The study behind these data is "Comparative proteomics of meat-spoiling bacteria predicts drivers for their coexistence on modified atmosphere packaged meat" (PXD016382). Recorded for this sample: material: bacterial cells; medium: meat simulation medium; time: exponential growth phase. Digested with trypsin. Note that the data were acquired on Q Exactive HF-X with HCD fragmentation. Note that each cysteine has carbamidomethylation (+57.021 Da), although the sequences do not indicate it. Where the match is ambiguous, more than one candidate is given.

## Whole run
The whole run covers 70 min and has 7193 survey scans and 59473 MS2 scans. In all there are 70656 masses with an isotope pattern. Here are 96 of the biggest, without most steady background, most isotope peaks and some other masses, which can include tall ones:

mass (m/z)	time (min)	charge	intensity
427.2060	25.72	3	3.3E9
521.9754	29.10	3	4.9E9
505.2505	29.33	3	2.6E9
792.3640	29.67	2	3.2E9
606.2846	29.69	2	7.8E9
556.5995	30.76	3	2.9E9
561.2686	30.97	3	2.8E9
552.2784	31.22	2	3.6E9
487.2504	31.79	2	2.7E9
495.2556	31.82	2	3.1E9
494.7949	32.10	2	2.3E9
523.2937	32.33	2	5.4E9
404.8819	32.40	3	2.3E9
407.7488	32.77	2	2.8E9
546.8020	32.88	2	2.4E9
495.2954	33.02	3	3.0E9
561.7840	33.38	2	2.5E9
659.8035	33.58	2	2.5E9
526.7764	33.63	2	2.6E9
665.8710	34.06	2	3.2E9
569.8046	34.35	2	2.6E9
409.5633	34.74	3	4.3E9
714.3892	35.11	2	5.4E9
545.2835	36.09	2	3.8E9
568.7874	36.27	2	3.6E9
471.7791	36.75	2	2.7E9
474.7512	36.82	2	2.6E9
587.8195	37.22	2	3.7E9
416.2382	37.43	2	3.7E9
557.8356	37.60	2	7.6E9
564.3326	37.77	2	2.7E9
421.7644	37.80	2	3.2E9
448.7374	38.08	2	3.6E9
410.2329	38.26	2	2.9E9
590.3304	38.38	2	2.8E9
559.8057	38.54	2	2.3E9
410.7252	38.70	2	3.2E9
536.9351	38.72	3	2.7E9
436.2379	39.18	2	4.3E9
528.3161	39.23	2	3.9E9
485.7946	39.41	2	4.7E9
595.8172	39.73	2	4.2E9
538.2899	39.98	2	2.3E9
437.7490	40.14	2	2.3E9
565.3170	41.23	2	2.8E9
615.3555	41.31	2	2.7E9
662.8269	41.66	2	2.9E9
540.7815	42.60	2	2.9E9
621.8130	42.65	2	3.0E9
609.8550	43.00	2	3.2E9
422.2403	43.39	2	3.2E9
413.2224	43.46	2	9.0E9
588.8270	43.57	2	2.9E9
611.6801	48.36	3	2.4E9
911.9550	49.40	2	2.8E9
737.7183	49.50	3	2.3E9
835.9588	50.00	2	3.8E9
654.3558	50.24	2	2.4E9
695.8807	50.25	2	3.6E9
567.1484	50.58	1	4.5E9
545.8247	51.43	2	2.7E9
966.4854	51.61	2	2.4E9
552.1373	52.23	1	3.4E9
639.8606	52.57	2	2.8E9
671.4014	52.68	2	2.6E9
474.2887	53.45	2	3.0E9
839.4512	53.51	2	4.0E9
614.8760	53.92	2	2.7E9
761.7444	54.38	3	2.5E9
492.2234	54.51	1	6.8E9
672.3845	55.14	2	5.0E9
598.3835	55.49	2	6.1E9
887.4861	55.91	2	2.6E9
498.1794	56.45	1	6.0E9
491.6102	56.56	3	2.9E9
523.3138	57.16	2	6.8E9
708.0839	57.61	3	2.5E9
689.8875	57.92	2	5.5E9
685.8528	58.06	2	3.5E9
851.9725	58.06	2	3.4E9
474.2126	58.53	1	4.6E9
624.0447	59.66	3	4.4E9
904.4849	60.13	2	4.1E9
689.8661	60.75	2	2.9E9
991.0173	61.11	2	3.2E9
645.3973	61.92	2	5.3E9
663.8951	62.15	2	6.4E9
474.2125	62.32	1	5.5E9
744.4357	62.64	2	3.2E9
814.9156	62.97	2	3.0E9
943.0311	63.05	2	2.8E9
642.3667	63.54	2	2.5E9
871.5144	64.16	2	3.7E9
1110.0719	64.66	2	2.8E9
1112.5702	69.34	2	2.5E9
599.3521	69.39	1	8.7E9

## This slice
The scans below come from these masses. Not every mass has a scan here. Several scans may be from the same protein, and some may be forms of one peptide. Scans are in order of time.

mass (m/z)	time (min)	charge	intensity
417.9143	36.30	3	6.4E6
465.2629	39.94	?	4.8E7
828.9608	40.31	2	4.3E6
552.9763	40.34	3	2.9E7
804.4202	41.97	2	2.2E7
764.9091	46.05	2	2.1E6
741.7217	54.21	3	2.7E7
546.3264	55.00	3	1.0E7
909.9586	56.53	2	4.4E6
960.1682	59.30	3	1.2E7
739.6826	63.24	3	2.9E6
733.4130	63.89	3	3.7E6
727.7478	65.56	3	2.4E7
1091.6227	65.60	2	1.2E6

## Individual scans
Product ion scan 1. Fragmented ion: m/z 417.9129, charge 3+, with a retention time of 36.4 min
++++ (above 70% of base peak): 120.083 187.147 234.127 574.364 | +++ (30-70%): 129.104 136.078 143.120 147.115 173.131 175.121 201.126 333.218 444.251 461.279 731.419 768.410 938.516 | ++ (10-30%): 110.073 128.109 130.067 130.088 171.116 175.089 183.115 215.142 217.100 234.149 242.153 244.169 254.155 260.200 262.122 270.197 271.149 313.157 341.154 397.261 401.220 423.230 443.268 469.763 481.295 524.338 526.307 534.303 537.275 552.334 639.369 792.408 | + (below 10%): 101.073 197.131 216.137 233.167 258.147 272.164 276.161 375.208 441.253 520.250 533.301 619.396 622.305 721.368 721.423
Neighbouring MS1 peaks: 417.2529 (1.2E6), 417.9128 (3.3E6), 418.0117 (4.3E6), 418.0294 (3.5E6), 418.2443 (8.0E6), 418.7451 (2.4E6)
Putative IDs: {"VTIGIENQHIK": "99%"}
Source protein: N-acetylglucosamine-6-phosphate deacetylase (nagA, A0A7Z8CXP8)
Peak identities:
m/z 101.073: Q immonium
m/z 110.073: H immonium
m/z 129.104: y1-H2O
m/z 130.088: y1-NH3
m/z 147.115: y1
m/z 173.131: a2
m/z 183.115: b2-H2O
m/z 201.126: b2
m/z 254.155: int. TIG-H2O
m/z 260.200: y2
m/z 272.164: int. TIG
m/z 397.261: y3
m/z 441.253: y7++
m/z 469.763: y8++
m/z 526.307: y9++
m/z 639.369: y5
m/z 768.410: y6
m/z 938.516: y8
Likely also present: RLPNAYNFEK, charge 3, m/z 417.89; its peaks: b2 270.197, y2 276.161, y3 423.230, b4 481.295, y4 537.275, b5 552.334

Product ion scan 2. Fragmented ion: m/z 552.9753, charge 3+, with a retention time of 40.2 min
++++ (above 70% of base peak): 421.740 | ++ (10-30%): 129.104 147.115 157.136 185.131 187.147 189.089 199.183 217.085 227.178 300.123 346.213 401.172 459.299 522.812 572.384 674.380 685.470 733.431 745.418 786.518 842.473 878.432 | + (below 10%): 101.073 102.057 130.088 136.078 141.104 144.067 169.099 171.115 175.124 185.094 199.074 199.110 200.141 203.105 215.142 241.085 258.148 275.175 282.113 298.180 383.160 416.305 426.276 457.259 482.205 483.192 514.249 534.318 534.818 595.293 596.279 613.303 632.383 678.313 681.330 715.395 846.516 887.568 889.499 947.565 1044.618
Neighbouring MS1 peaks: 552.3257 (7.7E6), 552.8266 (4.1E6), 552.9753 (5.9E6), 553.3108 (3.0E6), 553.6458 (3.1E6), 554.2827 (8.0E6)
Putative IDs: {"QEQNIPTITTDLRK": "99%"}
Source protein: Hydrolase (CKN69_01575, A0A7Z8D334)
Peak identities:
m/z 101.073: a1
m/z 102.057: E immonium
m/z 129.104: y1-H2O
m/z 130.088: y1-NH3
m/z 147.115: y1
m/z 200.141: y3-NH3++
m/z 241.085: b2-NH3
m/z 416.305: y3
m/z 482.205: b4-H2O
m/z 483.192: b4-NH3
m/z 522.812: y9++
m/z 595.293: b5-H2O
m/z 596.279: b5-NH3
m/z 613.303: b5
m/z 632.383: y5
m/z 733.431: y6
m/z 846.516: y7
m/z 947.565: y8
m/z 1044.618: y9

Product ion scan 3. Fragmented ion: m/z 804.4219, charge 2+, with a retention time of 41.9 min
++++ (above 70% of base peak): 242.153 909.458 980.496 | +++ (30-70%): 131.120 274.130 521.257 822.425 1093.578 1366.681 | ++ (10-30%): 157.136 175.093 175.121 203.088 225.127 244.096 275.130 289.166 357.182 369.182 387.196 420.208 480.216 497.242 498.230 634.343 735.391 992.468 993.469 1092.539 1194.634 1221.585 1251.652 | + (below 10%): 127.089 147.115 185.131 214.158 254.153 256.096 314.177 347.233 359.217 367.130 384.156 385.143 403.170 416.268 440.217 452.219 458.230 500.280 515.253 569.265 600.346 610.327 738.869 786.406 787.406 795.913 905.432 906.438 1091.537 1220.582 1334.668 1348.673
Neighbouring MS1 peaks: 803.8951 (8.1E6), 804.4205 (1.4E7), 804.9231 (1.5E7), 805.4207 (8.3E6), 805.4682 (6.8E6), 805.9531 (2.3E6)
Putative IDs: {"LQDGTLASSTITMNR": "99%"}
Source protein: N-acetylglucosamine-6-phosphate deacetylase (nagA, A0A7Z8CXP8)
Peak identities:
m/z 157.136: int. LA-CO
m/z 175.121: y1
m/z 185.131: int. LA
m/z 214.158: a2
m/z 225.127: b2-NH3
m/z 242.153: b2
m/z 244.096: int. QD
m/z 289.166: y2
m/z 357.182: b3
m/z 420.208: y3
m/z 497.242: b5-H2O
m/z 498.230: b5-NH3
m/z 515.253: b5
m/z 521.257: y4
m/z 610.327: b6-H2O
m/z 634.343: y5
m/z 735.391: y6
m/z 738.869: y14-H2O++
m/z 786.406: b8
m/z 822.425: y7
m/z 909.458: y8
m/z 980.496: y9
m/z 1093.578: y10
m/z 1194.634: y11
m/z 1251.652: y12
m/z 1348.673: y13-H2O
m/z 1366.681: y13
Likely also present: AMAIEVSDEQGESLK, charge 2, m/z 803.90; its peaks: y1 147.115, b2 203.088, y3 347.233, y8 905.432, y9 992.468, y10 1091.537, y11 1220.582

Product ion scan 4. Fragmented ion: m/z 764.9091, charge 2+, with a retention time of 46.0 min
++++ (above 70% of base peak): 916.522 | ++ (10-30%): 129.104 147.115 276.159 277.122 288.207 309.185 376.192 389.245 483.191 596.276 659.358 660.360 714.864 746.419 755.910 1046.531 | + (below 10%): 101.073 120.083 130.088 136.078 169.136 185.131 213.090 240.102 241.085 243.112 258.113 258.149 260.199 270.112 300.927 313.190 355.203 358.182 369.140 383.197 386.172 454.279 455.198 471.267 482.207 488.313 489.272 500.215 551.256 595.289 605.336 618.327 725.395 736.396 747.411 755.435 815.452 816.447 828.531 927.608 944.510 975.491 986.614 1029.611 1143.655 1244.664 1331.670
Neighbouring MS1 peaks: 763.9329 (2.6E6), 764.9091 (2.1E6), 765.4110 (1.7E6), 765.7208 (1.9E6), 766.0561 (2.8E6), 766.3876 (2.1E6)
Relative to scan 2, the neutral mass is about 128.10 Da lighter. Shifted by that mass: that scan's y3 to 288.207 (y2 here), y6 to 605.336 (y5 here), y9 to 916.522 (y8 here).
Putative IDs: {"QEQNIPTITTDLR": "90%"}
Source protein: Hydrolase (CKN69_01575, A0A7Z8D334)
Peak identities:
m/z 101.073: a1
m/z 240.102: b2-H2O
m/z 241.085: b2-NH3
m/z 258.113: b2
m/z 288.207: y2
m/z 358.182: a3
m/z 369.140: b3-NH3
m/z 386.172: b3
m/z 482.207: b4-H2O
m/z 483.191: b4-NH3
m/z 500.215: b4
m/z 595.289: b5-H2O
m/z 596.276: b5-NH3
m/z 605.336: y5
m/z 755.910: precursor-H2O++
m/z 916.522: y8
m/z 1029.611: y9
m/z 1143.655: y10
Likely also present: VPDGIASYYSSQIK, charge 2, m/z 764.40; its peaks: y1 147.115, y2 260.199, y6 725.395, y8 975.491, y9 1046.531, y12 1331.670

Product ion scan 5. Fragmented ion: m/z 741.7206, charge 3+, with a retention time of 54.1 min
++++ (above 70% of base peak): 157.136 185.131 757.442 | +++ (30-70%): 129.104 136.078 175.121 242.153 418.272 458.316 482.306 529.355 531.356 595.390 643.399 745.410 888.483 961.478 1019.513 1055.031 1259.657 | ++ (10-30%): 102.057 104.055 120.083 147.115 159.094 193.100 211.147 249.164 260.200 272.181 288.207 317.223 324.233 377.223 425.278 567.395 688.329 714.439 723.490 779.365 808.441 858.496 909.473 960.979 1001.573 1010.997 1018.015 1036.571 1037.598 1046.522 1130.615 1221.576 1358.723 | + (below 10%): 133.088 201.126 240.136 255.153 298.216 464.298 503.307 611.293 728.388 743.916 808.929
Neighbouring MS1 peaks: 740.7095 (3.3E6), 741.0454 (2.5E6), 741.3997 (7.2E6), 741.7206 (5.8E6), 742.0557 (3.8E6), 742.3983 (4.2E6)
Putative IDs: {"IAGYSDEKVEELMNNAGIIR as its M+1 isotope": "90%"}
Source protein: DNA-3-methyladenine glycosylase I (CKN69_12765, A0A7Z8G4D6)
Peak identities:
m/z 102.057: E immonium
m/z 104.055: M immonium
m/z 136.078: Y immonium
m/z 157.136: a2
m/z 175.121: y1
m/z 185.131: b2
m/z 242.153: b3
m/z 288.207: y2
m/z 458.316: y4
m/z 529.355: y5
m/z 611.293: b11++
m/z 643.399: y6
m/z 743.916: y13++
m/z 757.442: y7
m/z 808.441: y14++
m/z 888.483: y8
m/z 909.473: y16++
m/z 1001.573: y9
m/z 1010.997: y18-NH3++
m/z 1019.513: y18++
m/z 1046.522: y19-NH3++
m/z 1055.031: y19++
m/z 1130.615: y10
m/z 1221.576: b11
m/z 1259.657: y11
m/z 1358.723: y12

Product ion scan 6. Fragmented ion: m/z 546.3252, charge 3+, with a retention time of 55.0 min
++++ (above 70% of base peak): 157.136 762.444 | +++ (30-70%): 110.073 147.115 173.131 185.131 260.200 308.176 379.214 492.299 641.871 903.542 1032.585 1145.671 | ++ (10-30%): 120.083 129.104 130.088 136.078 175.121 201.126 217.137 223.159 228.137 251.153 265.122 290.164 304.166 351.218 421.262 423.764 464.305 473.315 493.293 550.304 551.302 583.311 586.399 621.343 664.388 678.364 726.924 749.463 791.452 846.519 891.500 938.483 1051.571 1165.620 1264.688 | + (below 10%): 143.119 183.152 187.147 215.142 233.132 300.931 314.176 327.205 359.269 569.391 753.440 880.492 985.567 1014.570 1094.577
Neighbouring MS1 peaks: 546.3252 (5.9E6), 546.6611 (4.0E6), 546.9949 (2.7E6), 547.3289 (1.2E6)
Putative IDs: {"IAGIHLEGPYLNVLK": "99%"}
Source protein: N-acetylglucosamine-6-phosphate deacetylase (nagA, A0A7Z8CXP8)
Peak identities:
m/z 110.073: H immonium
m/z 129.104: y1-H2O
m/z 130.088: y1-NH3
m/z 136.078: Y immonium
m/z 147.115: y1
m/z 157.136: a2
m/z 185.131: b2
m/z 223.159: int. IH-CO
m/z 228.137: int. LN
m/z 251.153: int. IH
m/z 260.200: y2
m/z 308.176: int. GIH
m/z 327.205: int. LNV
m/z 359.269: y3
m/z 379.214: int. AGIH
m/z 421.262: int. GIHL
m/z 423.764: y7++
m/z 464.305: a5
m/z 473.315: y4
m/z 492.299: b5
m/z 586.399: y5
m/z 641.871: y11++
m/z 726.924: y13++
m/z 749.463: y6
m/z 753.440: y14-H2O++
m/z 762.444: y14++
m/z 791.452: b8
m/z 846.519: y7
m/z 903.542: y8
m/z 1014.570: y9-H2O
m/z 1032.585: y9
m/z 1051.571: b10
m/z 1145.671: y10

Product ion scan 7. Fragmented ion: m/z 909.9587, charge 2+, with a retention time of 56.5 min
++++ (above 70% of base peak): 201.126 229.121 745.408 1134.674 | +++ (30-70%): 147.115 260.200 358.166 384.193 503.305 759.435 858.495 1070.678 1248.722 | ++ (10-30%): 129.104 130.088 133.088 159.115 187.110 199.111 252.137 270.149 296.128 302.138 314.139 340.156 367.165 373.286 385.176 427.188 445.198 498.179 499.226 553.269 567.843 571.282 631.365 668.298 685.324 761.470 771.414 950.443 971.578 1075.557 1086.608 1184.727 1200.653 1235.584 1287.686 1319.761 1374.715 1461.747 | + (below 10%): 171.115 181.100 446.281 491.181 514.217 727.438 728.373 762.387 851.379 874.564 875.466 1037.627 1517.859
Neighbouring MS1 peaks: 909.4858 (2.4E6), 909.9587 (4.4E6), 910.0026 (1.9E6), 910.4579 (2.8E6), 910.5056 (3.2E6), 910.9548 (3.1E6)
Putative IDs: {"DLESSSNDLINQGWLK": "99%"}
Source protein: AI-2E family transporter (MX635_13755, A0AAW8RGZ7)
Peak identities:
m/z 129.104: y1-H2O
m/z 130.088: y1-NH3
m/z 147.115: y1
m/z 201.126: a2
m/z 229.121: b2
m/z 260.200: y2
m/z 340.156: b3-H2O
m/z 358.166: b3
m/z 427.188: b4-H2O
m/z 445.198: b4
m/z 446.281: y3
m/z 503.305: y4
m/z 514.217: b5-H2O
m/z 631.365: y5
m/z 745.408: y6
m/z 858.495: y7
m/z 971.578: y8
m/z 1086.608: y9
m/z 1200.653: y10
m/z 1287.686: y11
m/z 1374.715: y12
m/z 1461.747: y13

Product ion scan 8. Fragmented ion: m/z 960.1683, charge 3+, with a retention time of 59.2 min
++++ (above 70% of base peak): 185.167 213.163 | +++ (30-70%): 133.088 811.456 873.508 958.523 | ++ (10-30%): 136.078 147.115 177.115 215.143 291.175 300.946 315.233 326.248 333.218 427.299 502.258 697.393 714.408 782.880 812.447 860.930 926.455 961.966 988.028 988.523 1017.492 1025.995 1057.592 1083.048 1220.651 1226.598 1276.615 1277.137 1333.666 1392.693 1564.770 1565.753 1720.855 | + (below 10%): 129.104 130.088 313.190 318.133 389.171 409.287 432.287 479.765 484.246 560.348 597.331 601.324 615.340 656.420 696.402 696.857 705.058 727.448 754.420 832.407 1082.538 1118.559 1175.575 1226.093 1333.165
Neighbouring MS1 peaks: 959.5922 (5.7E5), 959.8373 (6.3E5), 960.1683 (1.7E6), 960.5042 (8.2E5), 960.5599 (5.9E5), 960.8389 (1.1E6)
Putative IDs: {"LVLTTDALQAMGVGDGDYVFGGHQVSVK as its M+1 isotope": "65%", "IVLTTDALQAMGVGDGDYVFGGHQVSVK as its M+1 isotope": "35%"}
I/L variants: identical fragment masses.
Source protein: N-acetylglucosamine-6-phosphate deacetylase (nagA, A0A7Z8CXP8)
Peak identities (first sequence):
m/z 129.104: y1-H2O
m/z 130.088: y1-NH3
m/z 136.078: Y immonium
m/z 147.115: y1
m/z 185.167: a2
m/z 213.163: b2
m/z 215.143: int. LT
m/z 313.190: int. ALQ
m/z 318.133: int. TTD
m/z 326.248: b3
m/z 333.218: y3
m/z 389.171: int. TTDA
m/z 409.287: b4-H2O
m/z 427.299: b4
m/z 432.287: y4
m/z 479.765: y9++
m/z 560.348: y5
m/z 696.402: b7-H2O
m/z 696.857: y13++
m/z 714.408: b7
m/z 754.420: y7
m/z 782.880: y15++
m/z 811.456: y8
m/z 832.407: y16++
m/z 860.930: y17++
m/z 926.455: y18++
m/z 958.523: y9
m/z 961.966: y19++
m/z 1017.492: y20-NH3++
m/z 1025.995: y20++
m/z 1057.592: y10
m/z 1082.538: y21++
m/z 1083.048: y21++ isotope
m/z 1175.575: y23++
m/z 1220.651: y11
m/z 1226.093: y24++
m/z 1226.598: y24++ isotope
m/z 1276.615: y25++
m/z 1333.165: y26++
m/z 1333.666: y26++ isotope
m/z 1392.693: y13
m/z 1564.770: y15
m/z 1720.855: y17

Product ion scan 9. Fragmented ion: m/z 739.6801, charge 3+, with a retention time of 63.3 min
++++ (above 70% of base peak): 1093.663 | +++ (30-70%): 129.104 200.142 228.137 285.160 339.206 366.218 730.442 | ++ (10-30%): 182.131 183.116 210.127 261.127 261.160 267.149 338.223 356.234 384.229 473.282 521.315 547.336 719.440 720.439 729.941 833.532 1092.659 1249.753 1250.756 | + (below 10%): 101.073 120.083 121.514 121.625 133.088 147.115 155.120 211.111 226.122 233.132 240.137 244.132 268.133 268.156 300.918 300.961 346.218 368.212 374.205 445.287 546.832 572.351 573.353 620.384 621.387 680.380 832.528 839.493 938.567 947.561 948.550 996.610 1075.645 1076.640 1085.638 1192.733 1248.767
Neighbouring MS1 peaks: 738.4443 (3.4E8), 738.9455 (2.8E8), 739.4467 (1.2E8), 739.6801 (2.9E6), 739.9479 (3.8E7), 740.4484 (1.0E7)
Putative IDs: none found

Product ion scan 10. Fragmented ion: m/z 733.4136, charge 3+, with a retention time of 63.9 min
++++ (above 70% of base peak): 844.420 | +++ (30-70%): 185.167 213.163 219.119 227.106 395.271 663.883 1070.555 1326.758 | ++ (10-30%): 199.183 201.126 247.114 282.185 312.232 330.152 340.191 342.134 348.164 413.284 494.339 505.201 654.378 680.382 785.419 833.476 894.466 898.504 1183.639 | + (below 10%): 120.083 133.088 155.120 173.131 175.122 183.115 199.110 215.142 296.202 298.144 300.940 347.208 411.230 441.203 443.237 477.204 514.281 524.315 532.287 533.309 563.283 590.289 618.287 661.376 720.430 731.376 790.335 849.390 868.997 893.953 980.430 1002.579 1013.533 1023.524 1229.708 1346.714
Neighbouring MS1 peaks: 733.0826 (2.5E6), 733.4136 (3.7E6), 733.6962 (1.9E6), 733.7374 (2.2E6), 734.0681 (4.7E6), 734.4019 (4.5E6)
Putative IDs: {"M[+15.9949]VTIAPELPGGIDLIHYLTK as its M+1 isotope": "99%"}
Source protein: N-acetylglucosamine-6-phosphate deacetylase (nagA, A0A7Z8CXP8)
Peak identities:
m/z 183.115: b2-CH4SO
m/z 219.119: a2
m/z 247.114: b2
m/z 282.185: int. IAP
m/z 298.144: int. APE
m/z 330.152: b3-H2O
m/z 340.191: int. PEL
m/z 348.164: b3
m/z 411.230: int. IAPE
m/z 443.237: b4-H2O
m/z 514.281: b5-H2O
m/z 524.315: y4
m/z 532.287: b5
m/z 661.376: y5
m/z 663.883: y12++
m/z 720.430: y13++
m/z 833.476: y15++
m/z 868.997: y16++
m/z 1002.579: y8
m/z 1229.708: y11
m/z 1326.758: y12

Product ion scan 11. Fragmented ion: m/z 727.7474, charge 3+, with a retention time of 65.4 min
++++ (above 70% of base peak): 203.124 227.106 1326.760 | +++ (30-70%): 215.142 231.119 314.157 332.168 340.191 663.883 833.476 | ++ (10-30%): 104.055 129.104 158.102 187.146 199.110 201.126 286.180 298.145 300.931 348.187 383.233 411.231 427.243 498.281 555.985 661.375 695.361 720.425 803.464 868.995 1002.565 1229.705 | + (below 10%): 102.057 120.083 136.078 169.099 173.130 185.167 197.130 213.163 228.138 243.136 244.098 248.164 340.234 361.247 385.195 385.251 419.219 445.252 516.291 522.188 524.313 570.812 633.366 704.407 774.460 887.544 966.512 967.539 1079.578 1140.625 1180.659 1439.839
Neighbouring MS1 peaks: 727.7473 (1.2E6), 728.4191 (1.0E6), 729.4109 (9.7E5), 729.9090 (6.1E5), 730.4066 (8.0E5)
Putative IDs: {"MVTIAPELPGGIDLIHYLTK": "99%"}
Source protein: N-acetylglucosamine-6-phosphate deacetylase (nagA, A0A7Z8CXP8)
Peak identities:
m/z 102.057: E immonium
m/z 104.055: M immonium
m/z 129.104: y1-H2O
m/z 136.078: Y immonium
m/z 169.099: int. AP
m/z 173.130: int. VT-CO
m/z 187.146: int. TI-CO
m/z 197.130: int. TI-H2O
m/z 199.110: int. PE-CO
m/z 201.126: int. VT
m/z 203.124: a2
m/z 215.142: int. TI
m/z 227.106: int. PE
m/z 228.138: int. GGI
m/z 231.119: b2
m/z 243.136: int. EL
m/z 248.164: y2
m/z 286.180: int. TIA
m/z 298.145: int. APE
m/z 314.157: b3-H2O
m/z 332.168: b3
m/z 340.191: int. PEL
m/z 361.247: y3
m/z 383.233: int. TIAP
m/z 385.251: int. VTIA
m/z 411.231: int. IAPE
m/z 427.243: b4-H2O
m/z 445.252: b4
m/z 498.281: b5-H2O
m/z 516.291: b5
m/z 524.313: y4
m/z 661.375: y5
m/z 663.883: y12++
m/z 720.425: y13++
m/z 774.460: y6
m/z 833.476: y15++
m/z 868.995: y16++
m/z 887.544: y7
m/z 967.539: b18++
m/z 1002.565: y8
m/z 1229.705: y11
m/z 1326.760: y12
m/z 1439.839: y13

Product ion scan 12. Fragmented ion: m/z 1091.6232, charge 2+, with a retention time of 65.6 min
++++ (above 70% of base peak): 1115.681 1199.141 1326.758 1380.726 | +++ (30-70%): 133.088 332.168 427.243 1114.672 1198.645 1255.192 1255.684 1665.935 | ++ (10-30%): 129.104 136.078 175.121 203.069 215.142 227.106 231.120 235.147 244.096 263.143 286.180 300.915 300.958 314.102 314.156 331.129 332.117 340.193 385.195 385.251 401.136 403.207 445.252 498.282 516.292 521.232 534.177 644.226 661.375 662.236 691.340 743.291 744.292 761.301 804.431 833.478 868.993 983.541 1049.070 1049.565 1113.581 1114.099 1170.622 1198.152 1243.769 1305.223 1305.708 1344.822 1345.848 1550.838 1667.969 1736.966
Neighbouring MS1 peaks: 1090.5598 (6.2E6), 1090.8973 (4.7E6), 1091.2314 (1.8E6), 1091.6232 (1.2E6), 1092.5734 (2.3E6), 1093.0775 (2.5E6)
Putative IDs: {"MVTIAPELPGGIDLIHYLTK as its M+1 isotope": "90%"}
Source protein: N-acetylglucosamine-6-phosphate deacetylase (nagA, A0A7Z8CXP8)
Peak identities:
m/z 129.104: y1-H2O
m/z 136.078: Y immonium
m/z 231.120: b2
m/z 286.180: int. TIA
m/z 314.156: b3-H2O
m/z 332.168: b3
m/z 340.193: int. PEL
m/z 385.251: int. VTIA
m/z 427.243: b4-H2O
m/z 445.252: b4
m/z 498.282: b5-H2O
m/z 516.292: b5
m/z 661.375: y5
m/z 833.478: y15++
m/z 868.993: y16++
m/z 1326.758: y12
m/z 1665.935: y15
m/z 1736.966: y16

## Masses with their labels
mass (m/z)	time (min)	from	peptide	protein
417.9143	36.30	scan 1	VTIGIENQHIK	nagA
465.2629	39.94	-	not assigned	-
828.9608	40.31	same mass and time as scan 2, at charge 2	QEQNIPTITTDLRK	Hydrolase (A0A7Z8D334)
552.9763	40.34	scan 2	QEQNIPTITTDLRK	Hydrolase (A0A7Z8D334)
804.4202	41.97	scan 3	LQDGTLASSTITMNR	nagA
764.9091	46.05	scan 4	QEQNIPTITTDLR	Hydrolase (A0A7Z8D334)
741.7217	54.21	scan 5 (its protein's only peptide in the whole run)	IAGYSDEKVEELMNNAGIIR as its M+1 isotope	DNA-3-methyladenine glycosylase I (A0A7Z8G4D6) (rests on one peptide)
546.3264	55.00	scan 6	IAGIHLEGPYLNVLK	nagA
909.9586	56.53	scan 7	DLESSSNDLINQGWLK	AI-2E family transporter (A0AAW8RGZ7)
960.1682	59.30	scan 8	LVLTTDALQAMGVGDGDYVFGGHQVSVK as its M+1 isotope (I or L uncertain)	nagA
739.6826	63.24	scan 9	not assigned	-
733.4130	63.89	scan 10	M[+15.9949]VTIAPELPGGIDLIHYLTK as its M+1 isotope	nagA
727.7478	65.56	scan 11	MVTIAPELPGGIDLIHYLTK	nagA
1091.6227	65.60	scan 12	MVTIAPELPGGIDLIHYLTK as its M+1 isotope	nagA

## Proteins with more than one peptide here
- Scans 1, 3, 6, 8, 10, 11 and 12: 5 peptides of N-acetylglucosamine-6-phosphate deacetylase (nagA, A0A7Z8CXP8). These scans cover residues 15-25, 119-133, 163-182, 265-292 and 298-312 of its 375 residues.
- Scans 2 and 4: 2 peptides of Hydrolase (CKN69_01575, A0A7Z8D334). These scans cover residues 5-18 of its 231 residues.